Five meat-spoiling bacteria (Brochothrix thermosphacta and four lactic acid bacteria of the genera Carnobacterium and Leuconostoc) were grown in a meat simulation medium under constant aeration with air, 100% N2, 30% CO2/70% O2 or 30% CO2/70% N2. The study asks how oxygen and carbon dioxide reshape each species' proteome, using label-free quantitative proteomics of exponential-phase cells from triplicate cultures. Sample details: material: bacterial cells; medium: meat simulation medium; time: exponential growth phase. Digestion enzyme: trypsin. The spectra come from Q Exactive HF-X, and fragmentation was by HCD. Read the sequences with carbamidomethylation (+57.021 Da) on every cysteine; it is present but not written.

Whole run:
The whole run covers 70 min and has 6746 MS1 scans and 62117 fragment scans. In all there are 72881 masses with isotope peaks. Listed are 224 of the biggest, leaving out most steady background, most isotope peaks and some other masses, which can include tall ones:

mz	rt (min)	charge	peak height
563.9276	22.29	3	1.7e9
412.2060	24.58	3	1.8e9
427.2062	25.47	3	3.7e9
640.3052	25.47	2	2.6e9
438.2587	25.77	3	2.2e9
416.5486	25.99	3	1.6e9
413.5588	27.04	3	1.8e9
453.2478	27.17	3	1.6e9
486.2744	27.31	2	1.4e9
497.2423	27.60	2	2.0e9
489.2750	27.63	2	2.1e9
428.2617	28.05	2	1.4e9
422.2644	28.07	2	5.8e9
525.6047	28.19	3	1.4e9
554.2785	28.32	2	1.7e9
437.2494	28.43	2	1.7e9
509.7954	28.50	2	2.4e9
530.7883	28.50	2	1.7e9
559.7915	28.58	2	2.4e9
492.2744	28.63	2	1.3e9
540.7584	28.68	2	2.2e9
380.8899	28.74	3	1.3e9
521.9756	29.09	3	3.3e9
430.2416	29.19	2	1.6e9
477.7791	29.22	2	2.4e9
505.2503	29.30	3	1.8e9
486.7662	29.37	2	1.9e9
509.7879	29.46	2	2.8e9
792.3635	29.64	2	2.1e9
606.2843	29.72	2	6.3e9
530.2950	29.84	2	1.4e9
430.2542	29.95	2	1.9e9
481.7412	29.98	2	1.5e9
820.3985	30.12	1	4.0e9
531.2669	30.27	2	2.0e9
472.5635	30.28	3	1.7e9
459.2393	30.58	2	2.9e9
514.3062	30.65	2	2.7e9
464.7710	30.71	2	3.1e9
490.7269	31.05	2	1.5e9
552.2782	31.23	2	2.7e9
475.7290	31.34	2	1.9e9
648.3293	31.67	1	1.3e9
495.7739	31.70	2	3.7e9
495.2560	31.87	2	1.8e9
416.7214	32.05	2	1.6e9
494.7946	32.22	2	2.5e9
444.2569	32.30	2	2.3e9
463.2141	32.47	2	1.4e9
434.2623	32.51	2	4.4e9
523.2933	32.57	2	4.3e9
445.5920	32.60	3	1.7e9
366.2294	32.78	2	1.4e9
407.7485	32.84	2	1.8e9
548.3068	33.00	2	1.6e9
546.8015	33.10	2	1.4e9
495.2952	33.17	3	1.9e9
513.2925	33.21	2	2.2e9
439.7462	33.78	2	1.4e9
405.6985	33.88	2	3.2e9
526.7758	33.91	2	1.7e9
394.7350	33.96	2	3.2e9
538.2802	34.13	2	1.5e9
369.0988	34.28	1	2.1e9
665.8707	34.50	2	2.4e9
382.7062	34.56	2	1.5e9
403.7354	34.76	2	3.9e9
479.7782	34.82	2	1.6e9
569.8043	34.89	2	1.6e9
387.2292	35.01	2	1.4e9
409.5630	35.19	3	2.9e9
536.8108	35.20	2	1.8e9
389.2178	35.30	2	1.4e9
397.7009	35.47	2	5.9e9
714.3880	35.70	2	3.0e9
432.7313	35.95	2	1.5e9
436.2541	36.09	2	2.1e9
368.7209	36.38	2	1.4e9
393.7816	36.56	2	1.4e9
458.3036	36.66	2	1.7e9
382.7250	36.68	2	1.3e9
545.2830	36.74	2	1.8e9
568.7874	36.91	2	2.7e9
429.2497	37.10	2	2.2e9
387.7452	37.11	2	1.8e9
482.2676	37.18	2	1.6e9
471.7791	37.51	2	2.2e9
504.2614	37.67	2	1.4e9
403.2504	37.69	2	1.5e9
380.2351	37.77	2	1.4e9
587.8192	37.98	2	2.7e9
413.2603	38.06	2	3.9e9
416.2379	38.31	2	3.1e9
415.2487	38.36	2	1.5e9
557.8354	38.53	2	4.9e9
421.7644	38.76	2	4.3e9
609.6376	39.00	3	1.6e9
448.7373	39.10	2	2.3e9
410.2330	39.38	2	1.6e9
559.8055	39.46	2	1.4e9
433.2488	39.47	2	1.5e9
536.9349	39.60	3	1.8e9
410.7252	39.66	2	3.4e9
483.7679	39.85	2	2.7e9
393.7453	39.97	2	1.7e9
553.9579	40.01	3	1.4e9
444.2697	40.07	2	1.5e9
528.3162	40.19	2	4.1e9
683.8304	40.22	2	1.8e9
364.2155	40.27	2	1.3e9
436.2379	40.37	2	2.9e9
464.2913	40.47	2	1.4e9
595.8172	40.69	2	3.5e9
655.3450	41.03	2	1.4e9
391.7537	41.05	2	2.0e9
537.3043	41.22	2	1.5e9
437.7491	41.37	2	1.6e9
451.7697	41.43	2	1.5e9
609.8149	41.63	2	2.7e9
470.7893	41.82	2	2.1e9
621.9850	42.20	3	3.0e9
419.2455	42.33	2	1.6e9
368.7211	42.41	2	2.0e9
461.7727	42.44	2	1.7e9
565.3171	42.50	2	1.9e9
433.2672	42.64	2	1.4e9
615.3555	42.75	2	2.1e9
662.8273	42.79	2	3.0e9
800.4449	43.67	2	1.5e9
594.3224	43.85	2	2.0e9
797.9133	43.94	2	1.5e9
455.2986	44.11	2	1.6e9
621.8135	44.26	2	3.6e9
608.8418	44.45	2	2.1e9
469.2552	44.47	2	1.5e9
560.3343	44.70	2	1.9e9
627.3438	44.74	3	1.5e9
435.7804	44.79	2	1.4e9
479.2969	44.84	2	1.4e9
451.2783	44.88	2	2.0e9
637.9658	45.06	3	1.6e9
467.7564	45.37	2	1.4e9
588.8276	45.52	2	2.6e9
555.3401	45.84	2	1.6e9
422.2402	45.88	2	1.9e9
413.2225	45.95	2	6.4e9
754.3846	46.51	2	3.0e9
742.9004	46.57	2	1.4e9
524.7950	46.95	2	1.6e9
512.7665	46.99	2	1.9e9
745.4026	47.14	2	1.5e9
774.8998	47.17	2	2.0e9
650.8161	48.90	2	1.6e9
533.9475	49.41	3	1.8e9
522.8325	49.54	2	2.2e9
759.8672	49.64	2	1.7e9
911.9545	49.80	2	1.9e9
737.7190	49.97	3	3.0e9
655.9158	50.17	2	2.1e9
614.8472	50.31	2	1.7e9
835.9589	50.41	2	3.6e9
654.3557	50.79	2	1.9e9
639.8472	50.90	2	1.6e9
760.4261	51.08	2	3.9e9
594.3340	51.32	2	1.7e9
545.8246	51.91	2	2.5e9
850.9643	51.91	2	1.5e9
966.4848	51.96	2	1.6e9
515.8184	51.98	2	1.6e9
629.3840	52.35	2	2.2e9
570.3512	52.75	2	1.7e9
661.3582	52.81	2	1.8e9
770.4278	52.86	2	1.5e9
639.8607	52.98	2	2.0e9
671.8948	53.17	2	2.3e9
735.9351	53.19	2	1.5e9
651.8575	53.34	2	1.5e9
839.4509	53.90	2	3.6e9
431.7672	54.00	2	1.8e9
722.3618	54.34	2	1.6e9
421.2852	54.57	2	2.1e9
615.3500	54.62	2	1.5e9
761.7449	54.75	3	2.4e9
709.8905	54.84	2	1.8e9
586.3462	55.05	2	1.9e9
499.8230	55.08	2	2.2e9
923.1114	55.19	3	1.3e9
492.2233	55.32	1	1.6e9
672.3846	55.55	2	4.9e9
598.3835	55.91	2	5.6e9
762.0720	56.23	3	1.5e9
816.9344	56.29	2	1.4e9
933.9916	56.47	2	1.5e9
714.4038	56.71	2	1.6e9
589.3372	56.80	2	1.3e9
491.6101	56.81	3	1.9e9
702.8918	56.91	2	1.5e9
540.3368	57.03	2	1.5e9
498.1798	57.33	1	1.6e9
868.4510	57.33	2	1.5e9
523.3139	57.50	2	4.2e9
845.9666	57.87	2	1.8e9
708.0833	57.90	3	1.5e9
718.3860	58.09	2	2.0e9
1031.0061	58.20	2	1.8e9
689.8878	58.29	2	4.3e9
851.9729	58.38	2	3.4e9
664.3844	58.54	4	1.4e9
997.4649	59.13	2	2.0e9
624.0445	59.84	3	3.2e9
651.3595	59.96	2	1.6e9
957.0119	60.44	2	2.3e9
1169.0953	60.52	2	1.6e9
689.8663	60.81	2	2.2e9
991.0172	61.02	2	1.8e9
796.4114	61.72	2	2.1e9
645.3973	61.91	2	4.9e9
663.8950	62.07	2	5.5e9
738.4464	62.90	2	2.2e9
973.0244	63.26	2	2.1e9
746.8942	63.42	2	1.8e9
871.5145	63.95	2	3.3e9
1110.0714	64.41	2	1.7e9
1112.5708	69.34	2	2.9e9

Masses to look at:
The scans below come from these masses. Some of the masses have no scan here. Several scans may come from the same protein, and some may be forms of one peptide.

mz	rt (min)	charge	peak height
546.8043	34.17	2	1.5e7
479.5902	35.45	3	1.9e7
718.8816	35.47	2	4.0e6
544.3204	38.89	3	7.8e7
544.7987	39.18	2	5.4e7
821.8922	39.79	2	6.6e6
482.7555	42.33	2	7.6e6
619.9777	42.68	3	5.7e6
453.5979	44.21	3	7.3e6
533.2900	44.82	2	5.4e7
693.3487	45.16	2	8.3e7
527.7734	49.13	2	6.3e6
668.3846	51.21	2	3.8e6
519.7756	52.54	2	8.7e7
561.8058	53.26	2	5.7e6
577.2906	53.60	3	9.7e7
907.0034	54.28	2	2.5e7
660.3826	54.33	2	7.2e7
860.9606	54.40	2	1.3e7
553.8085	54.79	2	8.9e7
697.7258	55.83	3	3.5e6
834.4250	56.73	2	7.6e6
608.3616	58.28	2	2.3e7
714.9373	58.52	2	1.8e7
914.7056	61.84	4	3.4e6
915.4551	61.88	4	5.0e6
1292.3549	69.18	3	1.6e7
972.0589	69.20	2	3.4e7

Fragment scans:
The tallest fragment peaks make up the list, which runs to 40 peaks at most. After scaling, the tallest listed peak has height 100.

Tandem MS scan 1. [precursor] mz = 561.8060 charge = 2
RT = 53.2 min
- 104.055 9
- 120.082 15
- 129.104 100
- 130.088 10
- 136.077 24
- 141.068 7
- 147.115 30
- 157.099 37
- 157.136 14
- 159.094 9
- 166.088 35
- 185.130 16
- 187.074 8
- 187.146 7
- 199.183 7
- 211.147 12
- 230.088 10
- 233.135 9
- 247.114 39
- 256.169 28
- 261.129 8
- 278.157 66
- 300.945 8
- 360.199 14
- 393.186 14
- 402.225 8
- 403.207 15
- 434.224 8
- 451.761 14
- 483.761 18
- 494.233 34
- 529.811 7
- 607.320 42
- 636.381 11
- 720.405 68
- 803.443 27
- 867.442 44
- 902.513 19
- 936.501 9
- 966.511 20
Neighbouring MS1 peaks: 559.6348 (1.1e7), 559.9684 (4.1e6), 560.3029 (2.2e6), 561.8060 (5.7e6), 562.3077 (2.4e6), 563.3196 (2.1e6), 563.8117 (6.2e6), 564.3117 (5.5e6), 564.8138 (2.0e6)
Fragment annotation: 147.115 -> y1 +K, 278.157 -> y2 +M, 393.186 -> y3 +D, 494.233 -> y4 +T, 607.320 -> y5 +L, 720.405 -> y6 +I, 867.442 -> y7 +M(ox), 434.224 -> y7^2, 966.511 -> y8 +V, 483.761 -> y8^2, 157.099 -> b2 +GV, 256.169 -> b3 +V, 403.207 -> b4 +M(ox), 130.088 -> y1-NH3, 261.129 -> y2-NH3, 803.443 -> y7-CH4SO, 402.225 -> y7-CH4SO^2, 902.513 -> y8-CH4SO, 451.761 -> y8-CH4SO^2, 129.104 -> a2, 247.114 -> internal-VM(ox), 360.199 -> internal-VM(ox)I, 104.055 -> M immonium
Possible peptides: {"GVVM(ox)ILTDMK": "firm, 99%"}

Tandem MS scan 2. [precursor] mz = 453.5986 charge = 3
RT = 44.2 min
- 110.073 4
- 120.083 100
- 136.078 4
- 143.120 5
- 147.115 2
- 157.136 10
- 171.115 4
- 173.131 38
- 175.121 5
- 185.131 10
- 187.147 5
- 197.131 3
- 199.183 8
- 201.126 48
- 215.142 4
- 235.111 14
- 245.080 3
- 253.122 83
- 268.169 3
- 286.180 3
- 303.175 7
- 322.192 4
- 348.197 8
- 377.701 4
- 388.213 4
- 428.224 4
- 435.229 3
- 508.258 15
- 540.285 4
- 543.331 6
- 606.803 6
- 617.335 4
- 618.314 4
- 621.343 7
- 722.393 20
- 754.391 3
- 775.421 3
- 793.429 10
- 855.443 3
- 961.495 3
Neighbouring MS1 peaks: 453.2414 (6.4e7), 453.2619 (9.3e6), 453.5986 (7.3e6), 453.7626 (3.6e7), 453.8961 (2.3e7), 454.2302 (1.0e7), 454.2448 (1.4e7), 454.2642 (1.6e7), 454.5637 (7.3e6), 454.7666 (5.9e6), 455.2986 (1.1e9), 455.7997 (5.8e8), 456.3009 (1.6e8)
Fragment annotation: no ion series assigned
Possible peptides: unassigned

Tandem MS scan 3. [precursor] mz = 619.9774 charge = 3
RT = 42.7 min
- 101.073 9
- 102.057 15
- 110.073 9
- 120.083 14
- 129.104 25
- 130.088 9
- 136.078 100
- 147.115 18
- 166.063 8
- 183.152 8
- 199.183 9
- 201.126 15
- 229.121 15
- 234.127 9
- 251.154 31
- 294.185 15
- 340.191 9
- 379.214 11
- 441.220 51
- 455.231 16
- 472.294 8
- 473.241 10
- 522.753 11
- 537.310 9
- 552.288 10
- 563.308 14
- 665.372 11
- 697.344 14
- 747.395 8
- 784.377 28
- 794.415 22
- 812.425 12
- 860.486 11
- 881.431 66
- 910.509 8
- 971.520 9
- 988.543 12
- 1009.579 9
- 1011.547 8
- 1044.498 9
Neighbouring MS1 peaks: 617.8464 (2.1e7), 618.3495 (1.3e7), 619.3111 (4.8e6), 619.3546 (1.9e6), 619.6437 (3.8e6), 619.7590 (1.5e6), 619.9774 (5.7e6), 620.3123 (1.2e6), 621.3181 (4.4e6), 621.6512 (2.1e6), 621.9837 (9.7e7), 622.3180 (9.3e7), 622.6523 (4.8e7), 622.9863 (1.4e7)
Fragment annotation: 147.115 -> y1 +K, 294.185 -> y2 +F, 537.310 -> y5 +GSV, 697.344 -> y6 +C, 784.377 -> y7 +S, 881.431 -> y8 +P, 441.220 -> y8^2, 1044.498 -> y9 +Y, 522.753 -> y9^2, 473.241 -> b4, 812.425 -> b7 +PLE, 129.104 -> y1-H2O, 130.088 -> y1-NH3, 455.231 -> b4-H2O, 552.288 -> b5-H2O, 665.372 -> b6-H2O, 794.415 -> b7-H2O, 102.057 -> a1, 340.191 -> internal-PLE, 101.073 -> Q immonium, 120.083 -> F immonium, 136.078 -> Y immonium
Possible peptides: {"ESKQPLEYPSCGSVFK picked at isotope +2": "firm, 99%"}

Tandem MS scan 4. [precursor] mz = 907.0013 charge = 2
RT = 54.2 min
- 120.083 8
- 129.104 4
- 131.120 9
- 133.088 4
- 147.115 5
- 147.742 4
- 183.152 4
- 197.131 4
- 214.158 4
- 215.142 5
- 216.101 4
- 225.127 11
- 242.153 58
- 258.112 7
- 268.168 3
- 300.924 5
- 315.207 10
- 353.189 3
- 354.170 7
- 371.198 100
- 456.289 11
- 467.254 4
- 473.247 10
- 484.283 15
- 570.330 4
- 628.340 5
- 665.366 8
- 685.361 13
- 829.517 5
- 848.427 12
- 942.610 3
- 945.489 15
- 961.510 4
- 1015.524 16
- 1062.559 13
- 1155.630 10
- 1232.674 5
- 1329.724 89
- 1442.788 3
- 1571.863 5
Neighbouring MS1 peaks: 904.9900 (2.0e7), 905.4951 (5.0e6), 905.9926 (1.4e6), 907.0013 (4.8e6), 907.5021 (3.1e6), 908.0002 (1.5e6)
Fragment annotation: 147.115 -> y1 +K, 315.207 -> y3 +PA, 628.340 -> y6 +PTD, 685.361 -> y7 +G, 848.427 -> y8 +Y, 961.510 -> y9 +I, 1062.559 -> y10 +T, 1232.674 -> y12 +GI, 1329.724 -> y13 +P, 665.366 -> y13^2, 1571.863 -> y15 +EI, 242.153 -> b2 +LQ, 371.198 -> b3 +E, 484.283 -> b4 +I, 129.104 -> y1-H2O, 225.127 -> b2-NH3, 353.189 -> b3-H2O, 354.170 -> b3-NH3, 467.254 -> b4-NH3, 214.158 -> a2, 456.289 -> a4, 197.131 -> internal-IT-H2O, 215.142 -> internal-IT, 258.112 -> internal-QE, 268.168 -> internal-IPG
Possible peptides: {"LQEIPGITIYGPTDPAK": "firm, 99%"}

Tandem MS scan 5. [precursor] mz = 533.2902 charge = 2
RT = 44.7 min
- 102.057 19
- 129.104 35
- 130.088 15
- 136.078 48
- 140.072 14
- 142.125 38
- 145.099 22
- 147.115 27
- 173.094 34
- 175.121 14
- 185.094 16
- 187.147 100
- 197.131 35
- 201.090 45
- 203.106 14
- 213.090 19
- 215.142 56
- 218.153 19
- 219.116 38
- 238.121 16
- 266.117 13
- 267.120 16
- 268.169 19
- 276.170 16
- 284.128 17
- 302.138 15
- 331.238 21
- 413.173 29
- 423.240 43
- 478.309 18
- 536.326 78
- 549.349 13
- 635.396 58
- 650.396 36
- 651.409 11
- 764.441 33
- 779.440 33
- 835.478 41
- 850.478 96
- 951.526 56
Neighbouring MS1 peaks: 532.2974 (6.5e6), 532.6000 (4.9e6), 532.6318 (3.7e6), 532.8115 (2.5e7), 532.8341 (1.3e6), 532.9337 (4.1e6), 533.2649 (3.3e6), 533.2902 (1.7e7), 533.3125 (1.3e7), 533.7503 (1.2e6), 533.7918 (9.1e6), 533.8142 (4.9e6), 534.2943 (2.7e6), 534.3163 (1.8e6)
Fragment annotation: 175.121 -> y1 +R, 276.170 -> y2 +T, 423.240 -> y3 +F, 536.326 -> y4 +L, 635.396 -> y5 +V, 764.441 -> y6 +E, 835.478 -> y7 +A, 302.138 -> b3 +ETA, 213.090 -> b2-H2O, 284.128 -> b3-H2O, 413.173 -> b4-H2O, 102.057 -> a1, 203.106 -> a2
Possible peptides: {"ETAEVLFTR": "firm, 99%"}
Looks chimeric with: ITAETAFLAK/2 at m/z 532.81, with 147.115 -> y1, 215.142 -> b2, 218.153 -> y2, 331.238 -> y3, 478.309 -> y4, 549.349 -> y5, 650.396 -> y6, 779.440 -> y7, 850.478 -> y8, 951.526 -> y9

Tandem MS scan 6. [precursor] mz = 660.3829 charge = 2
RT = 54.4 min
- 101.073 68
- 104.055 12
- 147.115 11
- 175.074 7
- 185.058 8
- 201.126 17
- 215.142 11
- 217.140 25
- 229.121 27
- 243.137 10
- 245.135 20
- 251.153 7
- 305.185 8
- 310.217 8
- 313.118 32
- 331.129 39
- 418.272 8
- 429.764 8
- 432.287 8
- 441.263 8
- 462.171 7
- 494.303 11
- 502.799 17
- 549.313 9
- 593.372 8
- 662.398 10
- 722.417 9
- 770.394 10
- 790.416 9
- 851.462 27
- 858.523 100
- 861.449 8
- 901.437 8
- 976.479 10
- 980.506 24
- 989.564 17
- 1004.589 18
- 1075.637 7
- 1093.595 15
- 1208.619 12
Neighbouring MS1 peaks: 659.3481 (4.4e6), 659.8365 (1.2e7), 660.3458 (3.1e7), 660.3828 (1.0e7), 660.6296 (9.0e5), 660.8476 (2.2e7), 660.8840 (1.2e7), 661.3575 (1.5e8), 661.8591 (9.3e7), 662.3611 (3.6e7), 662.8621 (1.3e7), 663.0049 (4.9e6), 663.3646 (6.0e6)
Fragment annotation: 147.115 -> y1 +K, 1004.589 -> y10, 502.799 -> y10^2, 245.135 -> b2 +ML, 217.140 -> a2, 104.055 -> M immonium
Possible peptides: {"MLAPTGIGVLYGK": "good, 90%"}

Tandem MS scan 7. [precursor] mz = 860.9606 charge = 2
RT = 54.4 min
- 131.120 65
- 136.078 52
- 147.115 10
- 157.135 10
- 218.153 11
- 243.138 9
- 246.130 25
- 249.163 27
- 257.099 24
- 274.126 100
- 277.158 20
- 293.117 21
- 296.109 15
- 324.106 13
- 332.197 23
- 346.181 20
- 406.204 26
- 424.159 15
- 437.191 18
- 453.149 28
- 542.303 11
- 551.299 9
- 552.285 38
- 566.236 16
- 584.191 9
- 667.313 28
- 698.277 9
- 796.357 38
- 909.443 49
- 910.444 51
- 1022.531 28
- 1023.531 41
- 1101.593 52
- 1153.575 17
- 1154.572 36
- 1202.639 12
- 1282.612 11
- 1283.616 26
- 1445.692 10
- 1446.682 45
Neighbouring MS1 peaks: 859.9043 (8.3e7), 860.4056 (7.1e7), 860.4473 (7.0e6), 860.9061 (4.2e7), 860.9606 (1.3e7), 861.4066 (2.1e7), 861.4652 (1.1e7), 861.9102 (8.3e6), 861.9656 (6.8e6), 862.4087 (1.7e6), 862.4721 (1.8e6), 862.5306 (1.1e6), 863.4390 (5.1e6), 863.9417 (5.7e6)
Fragment annotation: 147.115 -> y1 +K, 218.153 -> y2 +A, 1101.593 -> y11, 551.299 -> y11^2, 1202.639 -> y12 +T, 277.158 -> b2 +YI, 406.204 -> b3 +E, 249.163 -> a2, 136.078 -> Y immonium
Possible peptides: {"YIELTPTGELDLASAK": "good, 90%"}

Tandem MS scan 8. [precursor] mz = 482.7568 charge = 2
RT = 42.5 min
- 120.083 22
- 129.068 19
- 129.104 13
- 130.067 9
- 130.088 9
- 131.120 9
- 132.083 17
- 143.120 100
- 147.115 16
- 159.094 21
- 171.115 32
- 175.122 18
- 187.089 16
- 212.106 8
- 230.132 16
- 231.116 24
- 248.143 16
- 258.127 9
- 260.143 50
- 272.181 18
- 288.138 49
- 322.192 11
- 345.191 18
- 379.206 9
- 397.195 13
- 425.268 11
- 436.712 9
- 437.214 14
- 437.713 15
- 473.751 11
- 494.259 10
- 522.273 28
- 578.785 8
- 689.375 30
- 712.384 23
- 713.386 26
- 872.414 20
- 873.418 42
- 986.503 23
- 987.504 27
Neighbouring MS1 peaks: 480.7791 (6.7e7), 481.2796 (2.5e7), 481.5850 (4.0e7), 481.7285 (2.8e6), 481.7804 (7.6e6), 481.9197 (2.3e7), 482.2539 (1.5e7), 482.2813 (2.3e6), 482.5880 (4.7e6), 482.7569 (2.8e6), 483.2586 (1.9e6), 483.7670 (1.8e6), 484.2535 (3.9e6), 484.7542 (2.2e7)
Fragment annotation: 147.115 -> y1 +K, 379.206 -> y3 +TM, 689.375 -> y6 +PNV, 345.191 -> y6^2, 129.104 -> y1-H2O, 130.088 -> y1-NH3, 260.143 -> y2-H2O, 258.127 -> b2-H2O, 248.143 -> a2, 473.751 -> precursor-H2O^2, 120.083 -> F immonium
Possible peptides: {"QFPNVTMK": "good, 90%"}

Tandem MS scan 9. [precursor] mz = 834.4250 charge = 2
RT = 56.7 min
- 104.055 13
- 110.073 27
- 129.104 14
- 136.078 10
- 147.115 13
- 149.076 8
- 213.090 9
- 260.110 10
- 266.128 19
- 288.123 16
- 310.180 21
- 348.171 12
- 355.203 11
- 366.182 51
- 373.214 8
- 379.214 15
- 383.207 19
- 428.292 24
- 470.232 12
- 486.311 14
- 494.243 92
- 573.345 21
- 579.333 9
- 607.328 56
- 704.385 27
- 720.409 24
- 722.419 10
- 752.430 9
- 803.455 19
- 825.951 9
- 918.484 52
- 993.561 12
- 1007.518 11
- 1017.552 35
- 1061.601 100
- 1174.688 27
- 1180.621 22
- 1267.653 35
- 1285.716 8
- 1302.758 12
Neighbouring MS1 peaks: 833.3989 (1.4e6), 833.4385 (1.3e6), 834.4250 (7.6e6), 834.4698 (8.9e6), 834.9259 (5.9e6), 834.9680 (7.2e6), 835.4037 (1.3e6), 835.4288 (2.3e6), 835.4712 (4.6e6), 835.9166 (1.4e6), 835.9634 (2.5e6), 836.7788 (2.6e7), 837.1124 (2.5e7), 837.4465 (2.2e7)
Fragment annotation: 486.311 -> y4, 573.345 -> y5 +S, 704.385 -> y6 +M, 803.455 -> y7 +V, 918.484 -> y8 +D, 1017.552 -> y9 +V, 1180.621 -> y10 +Y, 1267.653 -> y11 +S, 288.123 -> b3 +ETG, 213.090 -> b2-H2O, 470.232 -> b5-H2O, 104.055 -> M immonium, 136.078 -> Y immonium
Possible peptides: {"ETGLSYVDVMSPLTR": "good, 90%"}
Looks chimeric with: DLHQIPEIGLLEYK/2 at m/z 834.47, with 147.115 -> y1, 310.180 -> y2, 366.182 -> b3, 494.243 -> b4, 607.328 -> b5, 722.419 -> y6, 1061.601 -> y9, 1174.688 -> y10

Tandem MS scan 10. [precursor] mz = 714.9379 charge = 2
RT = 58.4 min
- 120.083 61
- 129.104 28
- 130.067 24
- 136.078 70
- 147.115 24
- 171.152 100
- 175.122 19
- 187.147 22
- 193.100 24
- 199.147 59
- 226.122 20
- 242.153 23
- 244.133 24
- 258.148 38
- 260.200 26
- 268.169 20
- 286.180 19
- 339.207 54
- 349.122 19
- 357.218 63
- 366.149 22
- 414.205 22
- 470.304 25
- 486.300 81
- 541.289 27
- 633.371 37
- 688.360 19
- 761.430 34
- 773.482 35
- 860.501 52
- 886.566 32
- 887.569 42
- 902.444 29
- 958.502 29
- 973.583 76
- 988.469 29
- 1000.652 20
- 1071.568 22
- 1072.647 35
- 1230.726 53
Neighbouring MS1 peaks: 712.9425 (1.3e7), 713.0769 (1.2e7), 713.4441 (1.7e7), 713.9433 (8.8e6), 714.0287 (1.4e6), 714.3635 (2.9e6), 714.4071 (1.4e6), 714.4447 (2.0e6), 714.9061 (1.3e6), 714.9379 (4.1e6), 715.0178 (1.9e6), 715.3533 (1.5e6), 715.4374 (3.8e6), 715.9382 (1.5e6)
Fragment annotation: 147.115 -> y1 +K, 260.200 -> y2 +L, 486.300 -> y4 +PE, 633.371 -> y5 +F, 761.430 -> y6 +Q, 860.501 -> y7 +V, 973.583 -> y8 +L, 1072.647 -> y9 +V, 1230.726 -> y11 +SA, 199.147 -> b2 +VV, 286.180 -> b3 +S, 357.218 -> b4 +A, 129.104 -> y1-H2O, 268.169 -> b3-H2O, 339.207 -> b4-H2O, 171.152 -> a2, 258.148 -> internal-VSA, 120.083 -> F immonium
Possible peptides: {"VVSAVLVQFPELK": "firm, 99%"}

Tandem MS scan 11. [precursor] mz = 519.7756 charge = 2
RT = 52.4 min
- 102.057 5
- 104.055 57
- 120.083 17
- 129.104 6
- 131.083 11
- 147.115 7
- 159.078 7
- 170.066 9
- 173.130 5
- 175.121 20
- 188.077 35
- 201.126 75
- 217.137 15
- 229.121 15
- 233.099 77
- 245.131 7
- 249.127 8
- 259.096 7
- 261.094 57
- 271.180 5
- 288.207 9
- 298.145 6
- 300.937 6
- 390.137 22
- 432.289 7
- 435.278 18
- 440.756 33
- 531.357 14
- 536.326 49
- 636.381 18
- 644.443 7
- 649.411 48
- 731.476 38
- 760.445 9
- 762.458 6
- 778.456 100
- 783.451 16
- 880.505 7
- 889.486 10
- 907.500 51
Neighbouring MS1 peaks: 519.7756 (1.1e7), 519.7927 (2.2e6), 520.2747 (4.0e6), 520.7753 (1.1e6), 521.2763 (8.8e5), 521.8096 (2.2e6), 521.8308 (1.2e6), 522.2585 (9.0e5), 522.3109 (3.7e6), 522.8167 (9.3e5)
Fragment annotation: 175.121 -> y1 +R, 288.207 -> y2 +L, 435.278 -> y3 +F, 536.326 -> y4 +T, 649.411 -> y5 +L, 778.456 -> y6 +E, 907.500 -> y7 +E, 261.094 -> b2 +ME, 390.137 -> b3 +E, 271.180 -> y2-NH3, 760.445 -> y6-H2O, 889.486 -> y7-H2O, 233.099 -> a2, 249.127 -> internal-TF, 259.096 -> internal-EE, 102.057 -> E immonium, 104.055 -> M immonium, 120.083 -> F immonium
Possible peptides: {"MEELTFLR": "firm, 99%"}

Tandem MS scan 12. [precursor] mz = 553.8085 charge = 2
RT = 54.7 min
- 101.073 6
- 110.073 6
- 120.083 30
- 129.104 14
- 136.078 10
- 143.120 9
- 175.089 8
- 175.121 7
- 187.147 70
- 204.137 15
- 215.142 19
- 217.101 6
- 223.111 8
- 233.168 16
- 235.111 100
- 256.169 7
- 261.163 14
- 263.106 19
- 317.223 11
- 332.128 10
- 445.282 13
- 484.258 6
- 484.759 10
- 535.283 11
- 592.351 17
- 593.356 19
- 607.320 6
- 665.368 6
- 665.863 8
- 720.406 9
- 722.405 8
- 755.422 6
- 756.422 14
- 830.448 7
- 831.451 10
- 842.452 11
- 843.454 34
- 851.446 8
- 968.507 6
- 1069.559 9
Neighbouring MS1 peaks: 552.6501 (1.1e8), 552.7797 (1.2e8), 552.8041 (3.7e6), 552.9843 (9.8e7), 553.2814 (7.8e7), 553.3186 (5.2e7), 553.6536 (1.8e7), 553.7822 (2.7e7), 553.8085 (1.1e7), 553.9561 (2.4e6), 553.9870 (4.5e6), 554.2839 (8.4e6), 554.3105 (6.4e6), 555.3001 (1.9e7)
Against scan 1, this peptide measures about 16.00 Da lighter. Shared peaks include scan 1's b3, y5 and y6. Moved by the same mass: that scan's y7 to 851.446.
Fragment annotation: 607.320 -> y5, 720.406 -> y6 +I, 851.446 -> y7 +M, 256.169 -> b3 +GVV, 129.104 -> a2
Possible peptides: {"GVVMILTDMK": "good, 90%"}

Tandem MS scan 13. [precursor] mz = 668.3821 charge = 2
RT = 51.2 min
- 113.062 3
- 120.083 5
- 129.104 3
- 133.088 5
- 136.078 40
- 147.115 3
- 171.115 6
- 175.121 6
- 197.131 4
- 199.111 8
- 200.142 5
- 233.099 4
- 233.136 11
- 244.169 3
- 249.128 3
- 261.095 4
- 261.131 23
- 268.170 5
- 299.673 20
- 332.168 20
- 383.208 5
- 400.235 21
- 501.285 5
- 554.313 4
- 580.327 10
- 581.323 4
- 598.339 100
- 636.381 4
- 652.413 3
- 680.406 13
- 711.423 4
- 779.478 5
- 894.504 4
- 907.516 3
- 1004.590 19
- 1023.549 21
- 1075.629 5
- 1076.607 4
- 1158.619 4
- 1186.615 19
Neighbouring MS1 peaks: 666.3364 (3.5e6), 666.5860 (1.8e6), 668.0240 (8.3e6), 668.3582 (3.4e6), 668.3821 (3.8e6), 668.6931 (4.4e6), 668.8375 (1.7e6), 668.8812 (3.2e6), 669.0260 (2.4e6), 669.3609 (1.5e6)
Compared with scan 6, this peptide measures about 16.00 Da heavier. Shared peaks include scan 6's y1 and y10. Moved by the same mass: scan 6's b2 to 261.131.
Fragment annotation: 147.115 -> y1 +K, 636.381 -> y6, 1004.590 -> y10, 1075.629 -> y11 +A, 261.131 -> b2 +M(ox)L, 332.168 -> b3 +A, 129.104 -> y1-H2O, 197.131 -> b2-CH4SO, 268.170 -> b3-CH4SO, 233.136 -> a2, 136.078 -> Y immonium
Possible peptides: {"M(ox)LAPTGIGVLYGK": "good, 90%"}

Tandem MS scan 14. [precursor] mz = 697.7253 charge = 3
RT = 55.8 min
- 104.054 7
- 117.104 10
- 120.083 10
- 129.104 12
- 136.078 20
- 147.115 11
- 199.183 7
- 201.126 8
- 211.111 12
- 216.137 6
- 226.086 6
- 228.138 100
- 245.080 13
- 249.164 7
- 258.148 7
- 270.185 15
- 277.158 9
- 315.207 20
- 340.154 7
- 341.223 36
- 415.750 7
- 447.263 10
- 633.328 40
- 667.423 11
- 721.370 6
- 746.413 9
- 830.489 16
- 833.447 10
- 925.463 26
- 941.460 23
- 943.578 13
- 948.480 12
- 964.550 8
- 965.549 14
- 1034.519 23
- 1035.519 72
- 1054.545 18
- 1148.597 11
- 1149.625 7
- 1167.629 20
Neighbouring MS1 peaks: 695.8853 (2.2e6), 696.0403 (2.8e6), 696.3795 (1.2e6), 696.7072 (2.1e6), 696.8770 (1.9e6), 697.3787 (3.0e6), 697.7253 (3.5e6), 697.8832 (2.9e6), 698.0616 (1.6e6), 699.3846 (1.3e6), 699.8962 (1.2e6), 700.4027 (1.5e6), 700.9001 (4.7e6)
Fragment annotation: 147.115 -> y1 +K, 447.263 -> y4 +TAQ, 633.328 -> y6 +GE, 746.413 -> y7 +I, 833.447 -> y8 +S, 948.480 -> y9 +D, 1035.519 -> y10 +S, 1148.597 -> y11 +L, 216.137 -> b2 +SK, 667.423 -> b6, 830.489 -> b7 +Y, 415.750 -> b7^2, 943.578 -> b8 +I, 129.104 -> y1-H2O, 258.148 -> y2-NH3, 136.078 -> Y immonium
Possible peptides: {"SKQPIIYILSDSIGETAQK": "firm, 99%"}

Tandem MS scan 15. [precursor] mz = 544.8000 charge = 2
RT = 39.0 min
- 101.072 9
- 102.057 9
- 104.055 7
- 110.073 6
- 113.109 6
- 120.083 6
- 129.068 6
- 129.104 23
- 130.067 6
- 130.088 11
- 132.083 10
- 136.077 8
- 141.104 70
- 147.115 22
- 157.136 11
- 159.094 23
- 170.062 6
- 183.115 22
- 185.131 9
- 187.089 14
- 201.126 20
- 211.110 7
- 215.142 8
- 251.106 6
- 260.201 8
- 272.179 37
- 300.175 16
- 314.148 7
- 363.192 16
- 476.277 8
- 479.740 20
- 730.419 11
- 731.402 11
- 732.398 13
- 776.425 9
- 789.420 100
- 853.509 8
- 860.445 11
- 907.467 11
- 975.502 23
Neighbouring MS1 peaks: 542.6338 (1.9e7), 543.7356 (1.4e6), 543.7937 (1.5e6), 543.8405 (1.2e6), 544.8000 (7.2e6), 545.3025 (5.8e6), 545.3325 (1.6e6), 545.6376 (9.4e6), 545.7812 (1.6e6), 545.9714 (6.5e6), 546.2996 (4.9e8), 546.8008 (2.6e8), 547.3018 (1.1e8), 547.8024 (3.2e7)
Fragment annotation: 147.115 -> y1 +K, 363.192 -> y3 +SE, 476.277 -> y4 +I, 732.398 -> y7 +GAQ, 789.420 -> y8 +G, 975.502 -> y9 +W, 300.175 -> b2 +IW, 129.104 -> y1-H2O, 130.088 -> y1-NH3, 479.740 -> y9-NH3^2, 272.179 -> a2, 129.068 -> internal-GA, 183.115 -> internal-IS-H2O, 201.126 -> internal-IS, 314.148 -> internal-GGAQ, 101.072 -> Q immonium, 102.057 -> E immonium, 159.094 -> W immonium
Possible peptides: {"IWGGAQISEK": "firm, 99%"}

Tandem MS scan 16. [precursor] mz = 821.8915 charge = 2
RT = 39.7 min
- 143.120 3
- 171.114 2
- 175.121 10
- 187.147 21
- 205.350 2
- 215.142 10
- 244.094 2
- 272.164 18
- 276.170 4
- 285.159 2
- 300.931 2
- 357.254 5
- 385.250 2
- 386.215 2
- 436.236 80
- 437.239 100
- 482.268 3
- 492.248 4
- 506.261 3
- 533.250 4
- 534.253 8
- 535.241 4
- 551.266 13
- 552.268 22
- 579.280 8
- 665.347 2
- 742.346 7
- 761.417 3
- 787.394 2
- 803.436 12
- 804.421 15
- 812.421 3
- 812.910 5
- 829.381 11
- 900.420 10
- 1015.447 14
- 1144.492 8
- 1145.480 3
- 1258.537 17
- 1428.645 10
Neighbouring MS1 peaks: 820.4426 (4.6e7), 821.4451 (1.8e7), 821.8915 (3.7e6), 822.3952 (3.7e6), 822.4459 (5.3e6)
Fragment annotation: 175.121 -> y1 +R, 276.170 -> y2 +T, 492.248 -> y4 +SE, 579.280 -> y5 +S, 742.346 -> y6 +Y, 829.381 -> y7 +S, 900.420 -> y8 +A, 1015.447 -> y9 +D, 1144.492 -> y10 +E, 1258.537 -> y11 +N, 1428.645 -> y13 +GL, 215.142 -> b2 +TL, 272.164 -> b3 +G, 385.250 -> b4 +L, 482.268 -> b5-NH3, 187.147 -> a2, 357.254 -> a4, 285.159 -> internal-GLN
Possible peptides: {"TLGLNEDASYSSETR": "firm, 99%"}

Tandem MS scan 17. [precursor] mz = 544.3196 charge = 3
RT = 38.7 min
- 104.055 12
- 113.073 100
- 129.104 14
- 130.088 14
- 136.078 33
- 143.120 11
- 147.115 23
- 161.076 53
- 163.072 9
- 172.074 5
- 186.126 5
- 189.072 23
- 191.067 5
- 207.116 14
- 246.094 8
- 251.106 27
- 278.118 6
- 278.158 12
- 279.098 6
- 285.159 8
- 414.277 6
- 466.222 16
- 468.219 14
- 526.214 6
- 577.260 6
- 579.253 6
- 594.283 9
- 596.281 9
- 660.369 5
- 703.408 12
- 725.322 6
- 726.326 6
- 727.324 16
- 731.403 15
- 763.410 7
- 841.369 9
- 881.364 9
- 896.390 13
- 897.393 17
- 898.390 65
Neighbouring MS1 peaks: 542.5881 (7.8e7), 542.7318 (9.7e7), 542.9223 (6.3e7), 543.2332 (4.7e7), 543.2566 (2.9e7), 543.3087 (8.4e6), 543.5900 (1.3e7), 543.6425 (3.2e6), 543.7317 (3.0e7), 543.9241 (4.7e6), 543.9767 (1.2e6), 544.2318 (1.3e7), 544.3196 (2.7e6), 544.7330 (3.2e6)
Fragment annotation: no ion series assigned
Possible peptides: no reliable match

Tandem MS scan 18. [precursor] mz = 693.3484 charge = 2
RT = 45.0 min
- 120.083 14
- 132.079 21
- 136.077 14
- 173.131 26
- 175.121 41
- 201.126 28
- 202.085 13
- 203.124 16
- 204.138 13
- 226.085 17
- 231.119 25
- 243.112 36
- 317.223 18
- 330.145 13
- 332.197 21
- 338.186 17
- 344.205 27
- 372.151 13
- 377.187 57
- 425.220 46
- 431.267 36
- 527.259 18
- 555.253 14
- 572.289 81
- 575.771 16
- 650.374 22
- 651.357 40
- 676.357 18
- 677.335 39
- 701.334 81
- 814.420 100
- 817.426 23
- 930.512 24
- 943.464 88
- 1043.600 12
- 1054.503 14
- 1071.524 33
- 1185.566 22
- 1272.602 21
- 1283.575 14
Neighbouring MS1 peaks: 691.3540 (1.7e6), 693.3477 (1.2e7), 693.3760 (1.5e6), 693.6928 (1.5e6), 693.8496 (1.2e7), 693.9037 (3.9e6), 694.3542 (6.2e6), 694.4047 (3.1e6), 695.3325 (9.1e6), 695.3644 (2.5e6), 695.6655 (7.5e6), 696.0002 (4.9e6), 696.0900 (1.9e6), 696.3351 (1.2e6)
Fragment annotation: 175.121 -> y1 +R, 338.186 -> y2 +Y, 425.220 -> y3 +S, 572.289 -> y4 +F, 701.334 -> y5 +E, 814.420 -> y6 +L, 943.464 -> y7 +E, 1071.524 -> y8 +Q, 1185.566 -> y9 +N, 1272.602 -> y10 +S, 201.126 -> b2 +LS, 1054.503 -> y8-NH3, 527.259 -> y8-H2O^2, 555.253 -> b5-NH3, 173.131 -> a2, 202.085 -> internal-SN, 243.112 -> internal-NQ, 330.145 -> internal-SNQ, 120.083 -> F immonium, 136.077 -> Y immonium
Possible peptides: {"LSNQELEFSYR": "firm, 99%"}
Looks chimeric with: MVLILAQDEAKR/2 at m/z 693.90, with 231.119 -> b2, 344.205 -> b3, 817.426 -> y7, 930.512 -> y8, 1043.600 -> y9

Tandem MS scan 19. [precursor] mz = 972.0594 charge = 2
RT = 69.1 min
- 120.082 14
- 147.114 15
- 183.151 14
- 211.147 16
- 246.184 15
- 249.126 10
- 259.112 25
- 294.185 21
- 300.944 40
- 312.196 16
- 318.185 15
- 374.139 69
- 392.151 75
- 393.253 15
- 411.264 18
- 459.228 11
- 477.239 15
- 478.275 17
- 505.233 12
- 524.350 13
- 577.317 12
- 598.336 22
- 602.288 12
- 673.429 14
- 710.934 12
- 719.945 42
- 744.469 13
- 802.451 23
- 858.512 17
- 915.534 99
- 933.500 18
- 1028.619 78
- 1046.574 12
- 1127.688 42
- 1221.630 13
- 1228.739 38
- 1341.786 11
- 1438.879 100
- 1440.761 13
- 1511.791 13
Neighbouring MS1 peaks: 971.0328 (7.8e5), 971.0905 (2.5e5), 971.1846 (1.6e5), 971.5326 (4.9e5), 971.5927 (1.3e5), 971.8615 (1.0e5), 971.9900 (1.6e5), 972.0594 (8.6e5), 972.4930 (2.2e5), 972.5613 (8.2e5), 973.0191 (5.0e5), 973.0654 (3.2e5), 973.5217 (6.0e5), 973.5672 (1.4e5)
Fragment annotation: 147.114 -> y1 +K, 246.184 -> y2 +V, 673.429 -> y6, 744.469 -> y7 +A, 858.512 -> y8 +N, 915.534 -> y9 +G, 1028.619 -> y10 +L, 1127.688 -> y11 +V, 1228.739 -> y12 +T, 1438.879 -> y14 +PL, 719.945 -> y14^2, 392.151 -> b3 +EFD, 505.233 -> b4 +L, 602.288 -> b5 +P, 710.934 -> y14-H2O^2, 259.112 -> b2-H2O, 374.139 -> b3-H2O, 249.126 -> a2, 477.239 -> a4, 183.151 -> internal-LP-CO, 211.147 -> internal-LP, 294.185 -> internal-PLT-H2O, 312.196 -> internal-PLT, 411.264 -> internal-PLTV, 524.350 -> internal-PLTVL, 120.082 -> F immonium
Possible peptides: {"EFDLPLTVLGNASNLIVK": "firm, 99%"}

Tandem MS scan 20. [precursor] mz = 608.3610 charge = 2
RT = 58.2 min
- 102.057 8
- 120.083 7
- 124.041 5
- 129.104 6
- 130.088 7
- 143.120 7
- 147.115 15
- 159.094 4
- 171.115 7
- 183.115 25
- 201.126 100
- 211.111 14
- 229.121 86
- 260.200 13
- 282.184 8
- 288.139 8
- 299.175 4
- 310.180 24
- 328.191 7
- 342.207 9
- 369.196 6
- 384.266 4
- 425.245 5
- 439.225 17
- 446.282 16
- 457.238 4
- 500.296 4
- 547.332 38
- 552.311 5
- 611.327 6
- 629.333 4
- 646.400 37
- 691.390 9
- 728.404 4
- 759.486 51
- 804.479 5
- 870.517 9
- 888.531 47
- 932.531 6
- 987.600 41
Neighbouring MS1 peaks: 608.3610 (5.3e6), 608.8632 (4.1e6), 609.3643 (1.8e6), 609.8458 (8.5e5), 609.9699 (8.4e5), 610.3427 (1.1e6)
Fragment annotation: 147.115 -> y1 +K, 260.200 -> y2 +I, 446.282 -> y3 +W, 547.332 -> y4 +T, 646.400 -> y5 +V, 759.486 -> y6 +L, 888.531 -> y7 +E, 987.600 -> y8 +V, 229.121 -> b2 +EV, 328.191 -> b3 +V, 457.238 -> b4 +E, 129.104 -> y1-H2O, 130.088 -> y1-NH3, 870.517 -> y7-H2O, 211.111 -> b2-H2O, 310.180 -> b3-H2O, 439.225 -> b4-H2O, 552.311 -> b5-H2O, 102.057 -> a1, 201.126 -> a2, 288.139 -> internal-TW, 342.207 -> internal-VEL, 500.296 -> internal-LVTW, 159.094 -> W immonium
Possible peptides: {"EVVELVTWIK": "firm, 99%"}

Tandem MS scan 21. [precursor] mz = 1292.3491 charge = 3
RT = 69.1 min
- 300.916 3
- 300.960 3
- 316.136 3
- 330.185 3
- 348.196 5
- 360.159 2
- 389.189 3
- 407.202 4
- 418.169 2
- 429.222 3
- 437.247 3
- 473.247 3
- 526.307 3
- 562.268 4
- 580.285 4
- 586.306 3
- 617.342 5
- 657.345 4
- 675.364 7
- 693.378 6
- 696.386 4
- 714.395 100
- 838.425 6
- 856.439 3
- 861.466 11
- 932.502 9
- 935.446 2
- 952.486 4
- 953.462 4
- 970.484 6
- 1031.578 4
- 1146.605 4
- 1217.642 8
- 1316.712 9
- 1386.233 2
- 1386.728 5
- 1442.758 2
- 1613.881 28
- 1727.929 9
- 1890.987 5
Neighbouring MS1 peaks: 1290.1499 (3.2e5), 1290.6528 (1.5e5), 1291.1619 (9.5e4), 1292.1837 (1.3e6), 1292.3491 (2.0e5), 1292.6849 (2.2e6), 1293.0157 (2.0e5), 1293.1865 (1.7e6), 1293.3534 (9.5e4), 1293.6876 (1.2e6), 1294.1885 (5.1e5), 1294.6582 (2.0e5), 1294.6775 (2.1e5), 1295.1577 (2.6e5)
Fragment annotation: no ion series assigned
Possible peptides: unassigned

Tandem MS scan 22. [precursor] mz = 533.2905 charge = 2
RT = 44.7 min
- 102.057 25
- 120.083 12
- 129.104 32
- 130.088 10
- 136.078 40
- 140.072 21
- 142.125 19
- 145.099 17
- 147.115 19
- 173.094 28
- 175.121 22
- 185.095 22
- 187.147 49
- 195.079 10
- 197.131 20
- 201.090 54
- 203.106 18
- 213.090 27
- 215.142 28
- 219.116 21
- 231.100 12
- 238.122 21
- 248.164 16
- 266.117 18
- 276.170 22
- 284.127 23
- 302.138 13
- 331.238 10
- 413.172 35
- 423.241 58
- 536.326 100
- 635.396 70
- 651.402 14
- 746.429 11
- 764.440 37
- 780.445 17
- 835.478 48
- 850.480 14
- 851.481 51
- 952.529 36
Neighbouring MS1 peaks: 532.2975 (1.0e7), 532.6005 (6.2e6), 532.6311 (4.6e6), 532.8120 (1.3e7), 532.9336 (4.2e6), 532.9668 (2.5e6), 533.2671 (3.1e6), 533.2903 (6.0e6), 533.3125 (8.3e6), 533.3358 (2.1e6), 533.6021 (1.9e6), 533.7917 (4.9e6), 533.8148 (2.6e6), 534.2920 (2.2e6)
The same precursor as scan 5 and at about the same time. The peaks in common include scan 5's b3, y1, y2, y3, y4, y5, y6 and y7.
Fragment annotation: 175.121 -> y1 +R, 276.170 -> y2 +T, 423.241 -> y3 +F, 536.326 -> y4 +L, 635.396 -> y5 +V, 764.440 -> y6 +E, 835.478 -> y7 +A, 231.100 -> b2 +ET, 302.138 -> b3 +A, 746.429 -> y6-H2O, 213.090 -> b2-H2O, 284.127 -> b3-H2O, 413.172 -> b4-H2O, 102.057 -> a1, 203.106 -> a2, 145.099 -> internal-TA-CO, 173.094 -> internal-TA, 201.090 -> internal-AE, 120.083 -> F immonium
Possible peptides: {"ETAEVLFTR": "firm, 99%"}

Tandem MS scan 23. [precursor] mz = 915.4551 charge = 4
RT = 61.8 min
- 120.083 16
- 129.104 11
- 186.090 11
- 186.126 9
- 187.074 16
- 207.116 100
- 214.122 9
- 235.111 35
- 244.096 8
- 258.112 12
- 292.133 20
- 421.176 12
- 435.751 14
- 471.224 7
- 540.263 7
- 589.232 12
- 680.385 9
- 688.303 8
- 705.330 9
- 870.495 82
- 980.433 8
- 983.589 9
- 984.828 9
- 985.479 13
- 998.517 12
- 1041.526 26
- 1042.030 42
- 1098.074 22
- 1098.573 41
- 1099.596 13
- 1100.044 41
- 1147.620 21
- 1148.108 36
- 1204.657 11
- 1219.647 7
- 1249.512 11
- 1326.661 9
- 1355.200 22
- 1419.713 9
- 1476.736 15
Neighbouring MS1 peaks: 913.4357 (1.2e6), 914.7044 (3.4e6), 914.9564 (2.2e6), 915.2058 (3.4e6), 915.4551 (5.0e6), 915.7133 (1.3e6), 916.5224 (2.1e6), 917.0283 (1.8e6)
Fragment annotation: 870.495 -> y7, 435.751 -> y7^2, 1041.526 -> y17^2, 1098.074 -> y18^2 +I, 1042.030 -> y17^2 iso1, 1098.573 -> y18^2 iso1
Possible peptides: {"SYGEANVTEGDEIVISYMEHHSNIIPWQQLAK": "tentative, 60%"}

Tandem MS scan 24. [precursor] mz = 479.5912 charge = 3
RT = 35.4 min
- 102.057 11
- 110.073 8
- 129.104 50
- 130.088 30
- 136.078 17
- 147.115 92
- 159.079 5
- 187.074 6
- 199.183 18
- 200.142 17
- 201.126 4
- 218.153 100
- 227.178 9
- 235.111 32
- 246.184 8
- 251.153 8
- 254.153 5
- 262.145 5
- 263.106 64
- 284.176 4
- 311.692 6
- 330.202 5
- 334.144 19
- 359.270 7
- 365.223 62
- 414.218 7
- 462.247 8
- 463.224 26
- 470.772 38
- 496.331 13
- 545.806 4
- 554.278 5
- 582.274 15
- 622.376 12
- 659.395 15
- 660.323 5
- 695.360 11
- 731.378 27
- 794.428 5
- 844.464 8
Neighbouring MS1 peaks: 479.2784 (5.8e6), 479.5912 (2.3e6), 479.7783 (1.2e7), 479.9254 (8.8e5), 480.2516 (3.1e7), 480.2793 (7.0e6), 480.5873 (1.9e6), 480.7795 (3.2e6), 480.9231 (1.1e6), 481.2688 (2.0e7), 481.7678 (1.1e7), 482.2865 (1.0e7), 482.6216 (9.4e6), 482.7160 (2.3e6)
Fragment annotation: 147.115 -> y1 +K, 284.176 -> y2 +H, 622.376 -> y6, 311.692 -> y6^2, 545.806 -> y10^2, 159.079 -> b2 +TG, 129.104 -> y1-H2O, 130.088 -> y1-NH3, 102.057 -> E immonium, 110.073 -> H immonium
Possible peptides: {"TGTSPLEEPGALHK": "good, 90%"}
Looks chimeric with: EGIYHIVK/2 at m/z 479.78, with 187.074 -> b2, 246.184 -> y2, 359.270 -> y3, 463.224 -> b4, 496.331 -> y4, 659.395 -> y5

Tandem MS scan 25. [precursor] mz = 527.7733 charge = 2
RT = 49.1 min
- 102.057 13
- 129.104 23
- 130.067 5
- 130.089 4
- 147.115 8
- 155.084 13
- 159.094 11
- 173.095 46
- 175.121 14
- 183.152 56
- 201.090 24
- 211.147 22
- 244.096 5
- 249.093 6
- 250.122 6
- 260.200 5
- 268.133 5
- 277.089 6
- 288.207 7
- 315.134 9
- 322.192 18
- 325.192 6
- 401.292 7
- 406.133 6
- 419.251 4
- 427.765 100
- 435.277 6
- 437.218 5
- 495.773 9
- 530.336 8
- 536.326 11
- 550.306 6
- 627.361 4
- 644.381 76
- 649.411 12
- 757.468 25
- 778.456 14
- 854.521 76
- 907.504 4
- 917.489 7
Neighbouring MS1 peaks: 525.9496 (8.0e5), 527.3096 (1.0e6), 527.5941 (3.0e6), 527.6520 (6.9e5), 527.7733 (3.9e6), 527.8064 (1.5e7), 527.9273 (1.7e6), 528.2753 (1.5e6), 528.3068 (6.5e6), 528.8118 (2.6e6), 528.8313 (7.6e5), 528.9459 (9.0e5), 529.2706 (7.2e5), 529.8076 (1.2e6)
Compared with scan 11, this peptide measures about 16.00 Da heavier. Shared peaks include scan 11's y1, y2, y3, y4, y5, y6 and y7. Moved by the same mass: that scan's b2 to 277.089, b3 to 406.133.
Fragment annotation: 175.121 -> y1 +R, 288.207 -> y2 +L, 435.277 -> y3 +F, 536.326 -> y4 +T, 649.411 -> y5 +L, 778.456 -> y6 +E, 907.504 -> y7 +E, 277.089 -> b2 +M(ox)E, 406.133 -> b3 +E, 249.093 -> a2, 495.773 -> precursor-CH4SO^2, 102.057 -> E immonium
Possible peptides: {"M(ox)EELTFLR": "good, 90%"}
Looks chimeric with: AEPINELLR/2 at m/z 527.81, with 201.090 -> b2, 401.292 -> y3, 530.336 -> y4, 644.381 -> y5, 757.468 -> y6, 854.521 -> y7

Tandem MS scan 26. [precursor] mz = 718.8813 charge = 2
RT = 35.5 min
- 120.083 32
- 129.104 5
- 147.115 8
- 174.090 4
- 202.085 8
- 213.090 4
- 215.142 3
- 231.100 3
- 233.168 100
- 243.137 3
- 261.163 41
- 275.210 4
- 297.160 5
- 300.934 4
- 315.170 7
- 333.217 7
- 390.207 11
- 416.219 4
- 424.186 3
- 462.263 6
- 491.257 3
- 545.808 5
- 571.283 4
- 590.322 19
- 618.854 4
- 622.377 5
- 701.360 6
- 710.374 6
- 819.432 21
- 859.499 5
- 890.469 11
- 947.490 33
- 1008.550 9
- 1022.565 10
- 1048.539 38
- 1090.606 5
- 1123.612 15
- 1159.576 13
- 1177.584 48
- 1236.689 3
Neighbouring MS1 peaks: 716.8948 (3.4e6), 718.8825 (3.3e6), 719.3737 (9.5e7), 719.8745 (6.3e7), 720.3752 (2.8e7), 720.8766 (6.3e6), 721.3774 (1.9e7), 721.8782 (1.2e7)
Same neutral mass as scan 24, in a different charge state and at about the same time. Recurring here: that scan's y1, y6 and y10^2.
Fragment annotation: 147.115 -> y1 +K, 622.377 -> y6, 1090.606 -> y10, 545.808 -> y10^2
Possible peptides: {"TGTSPLEEPGALHK": "tentative, 60%"}

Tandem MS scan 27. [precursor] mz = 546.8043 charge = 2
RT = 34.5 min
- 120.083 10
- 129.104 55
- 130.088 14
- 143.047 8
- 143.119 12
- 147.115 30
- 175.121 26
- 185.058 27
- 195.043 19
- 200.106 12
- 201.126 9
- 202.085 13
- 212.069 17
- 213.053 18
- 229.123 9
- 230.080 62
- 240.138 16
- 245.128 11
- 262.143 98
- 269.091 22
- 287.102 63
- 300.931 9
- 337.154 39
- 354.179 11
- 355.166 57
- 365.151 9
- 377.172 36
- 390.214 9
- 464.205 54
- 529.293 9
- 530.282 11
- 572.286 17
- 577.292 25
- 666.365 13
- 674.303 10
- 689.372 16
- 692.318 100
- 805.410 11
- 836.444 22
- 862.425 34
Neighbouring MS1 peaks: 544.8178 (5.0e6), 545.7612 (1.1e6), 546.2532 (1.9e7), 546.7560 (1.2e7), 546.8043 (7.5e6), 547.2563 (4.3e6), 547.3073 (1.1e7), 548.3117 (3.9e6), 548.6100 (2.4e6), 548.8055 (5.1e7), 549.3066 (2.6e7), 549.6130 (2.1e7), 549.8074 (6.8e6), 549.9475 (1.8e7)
Fragment annotation: 147.115 -> y1 +K, 689.372 -> y6, 836.444 -> y7 +F, 130.088 -> y1-NH3, 240.138 -> b2-NH3, 120.083 -> F immonium
Possible peptides: {"KQFPNVTMK": "good, 90%"}

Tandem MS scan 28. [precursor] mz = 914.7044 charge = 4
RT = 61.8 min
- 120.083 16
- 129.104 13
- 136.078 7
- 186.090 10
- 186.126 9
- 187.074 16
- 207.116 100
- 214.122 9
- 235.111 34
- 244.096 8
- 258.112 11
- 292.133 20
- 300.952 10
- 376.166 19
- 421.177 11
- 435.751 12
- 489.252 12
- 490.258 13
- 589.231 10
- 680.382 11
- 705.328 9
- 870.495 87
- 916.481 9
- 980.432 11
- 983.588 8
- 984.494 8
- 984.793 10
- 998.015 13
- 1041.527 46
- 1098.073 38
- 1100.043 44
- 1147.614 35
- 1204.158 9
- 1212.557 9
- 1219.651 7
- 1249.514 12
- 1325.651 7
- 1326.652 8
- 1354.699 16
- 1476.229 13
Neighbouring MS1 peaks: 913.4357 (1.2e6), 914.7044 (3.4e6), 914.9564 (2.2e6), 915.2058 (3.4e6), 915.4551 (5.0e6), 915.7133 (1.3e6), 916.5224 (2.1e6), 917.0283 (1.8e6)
Fragment annotation: 870.495 -> y7, 435.751 -> y7^2, 983.588 -> y8 +I, 916.481 -> y15^2, 998.015 -> y16^2 +Y, 1041.527 -> y17^2 +S, 1098.073 -> y18^2 +I, 1147.614 -> y19^2 +V, 1204.158 -> y20^2 +I, 1354.699 -> y23^2 +GDE, 1476.229 -> y25^2 +NE, 984.494 -> y25^3, 235.111 -> b2 +SF, 292.133 -> b3 +G, 421.177 -> b4 +E, 705.328 -> b7 +ANV, 1249.514 -> b12, 129.104 -> y1-H2O, 589.231 -> b6-NH3, 207.116 -> a2, 186.090 -> internal-AN, 186.126 -> internal-NV-CO, 187.074 -> internal-GE, 214.122 -> internal-NV, 244.096 -> internal-NE, 258.112 -> internal-GEA, 120.083 -> F immonium, 136.078 -> Y immonium
Possible peptides: {"SFGEANVNEGDEIVISYMEHHSNIIPWQQLAK": "good, 90%"}

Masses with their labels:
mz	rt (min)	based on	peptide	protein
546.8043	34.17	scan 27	KQFPNVTMK	murB
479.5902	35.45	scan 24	TGTSPLEEPGALHK	Putative pyruvate, phosphate dikinase regulatory protein (A0A7Z8G4J0)
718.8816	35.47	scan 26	TGTSPLEEPGALHK (uncertain)	Putative pyruvate, phosphate dikinase regulatory protein (A0A7Z8G4J0), if the peptide is right
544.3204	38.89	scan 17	unknown	-
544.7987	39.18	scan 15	IWGGAQISEK	murB
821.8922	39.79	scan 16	TLGLNEDASYSSETR	Putative pyruvate, phosphate dikinase regulatory protein (A0A7Z8G4J0)
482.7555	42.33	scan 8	QFPNVTMK	murB
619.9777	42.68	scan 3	ESKQPLEYPSCGSVFK picked at isotope +2	murB
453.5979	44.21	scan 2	unknown	-
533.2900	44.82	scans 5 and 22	ETAEVLFTR	Cysteine desulfurase (A0AAW8RCB9)
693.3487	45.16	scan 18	LSNQELEFSYR	murB
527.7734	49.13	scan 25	M(ox)EELTFLR	murB
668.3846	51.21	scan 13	M(ox)LAPTGIGVLYGK	Cysteine desulfurase (A0AAW8RCB9)
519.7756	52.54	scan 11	MEELTFLR	murB
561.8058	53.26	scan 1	GVVM(ox)ILTDMK	murB
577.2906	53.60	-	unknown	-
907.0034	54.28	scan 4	LQEIPGITIYGPTDPAK	Cysteine desulfurase (A0AAW8RCB9)
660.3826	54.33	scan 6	MLAPTGIGVLYGK	Cysteine desulfurase (A0AAW8RCB9)
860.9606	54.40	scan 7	YIELTPTGELDLASAK	Cysteine desulfurase (A0AAW8RCB9)
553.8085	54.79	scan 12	GVVMILTDMK	murB
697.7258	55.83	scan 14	SKQPIIYILSDSIGETAQK	Putative pyruvate, phosphate dikinase regulatory protein (A0A7Z8G4J0)
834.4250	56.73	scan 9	ETGLSYVDVMSPLTR	Putative pyruvate, phosphate dikinase regulatory protein (A0A7Z8G4J0)
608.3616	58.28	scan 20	EVVELVTWIK	murB
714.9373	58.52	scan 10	VVSAVLVQFPELK	Putative pyruvate, phosphate dikinase regulatory protein (A0A7Z8G4J0)
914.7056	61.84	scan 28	SFGEANVNEGDEIVISYMEHHSNIIPWQQLAK	Cysteine desulfurase (A0AAW8RCB9)
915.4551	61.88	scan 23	SYGEANVTEGDEIVISYMEHHSNIIPWQQLAK (uncertain)	a variant or close relative of Cysteine desulfurase (A0AAW8RCB9), if the peptide is right
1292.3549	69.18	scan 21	unknown	-
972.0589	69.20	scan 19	EFDLPLTVLGNASNLIVK	murB

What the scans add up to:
- Scans 1, 3, 8, 11, 12, 15, 18, 19, 20, 25 and 27: 9 peptides of UDP-N-acetylenolpyruvoylglucosamine reductase (murB, A0A2R8A315). These scans cover residues 8-16, 44-71, 77-86, 162-172, 202-225 and 245-254 of its 302 residues.
- Scans 4, 5, 6, 7, 13, 22 and 28: 5 peptides of Cysteine desulfurase (MX635_10145, A0AAW8RCB9). These scans cover residues 82-90, 102-133, 141-156, 225-237 and 314-330 of its 410 residues. Scan 23 may belong here too.
- Scans 9, 10, 14, 16 and 24: 5 peptides of Putative pyruvate, phosphate dikinase regulatory protein (CKN69_09695, A0A7Z8G4J0). These scans cover residues 2-33, 82-96, 102-115 and 214-228 of its 266 residues. Scan 26 may belong here too.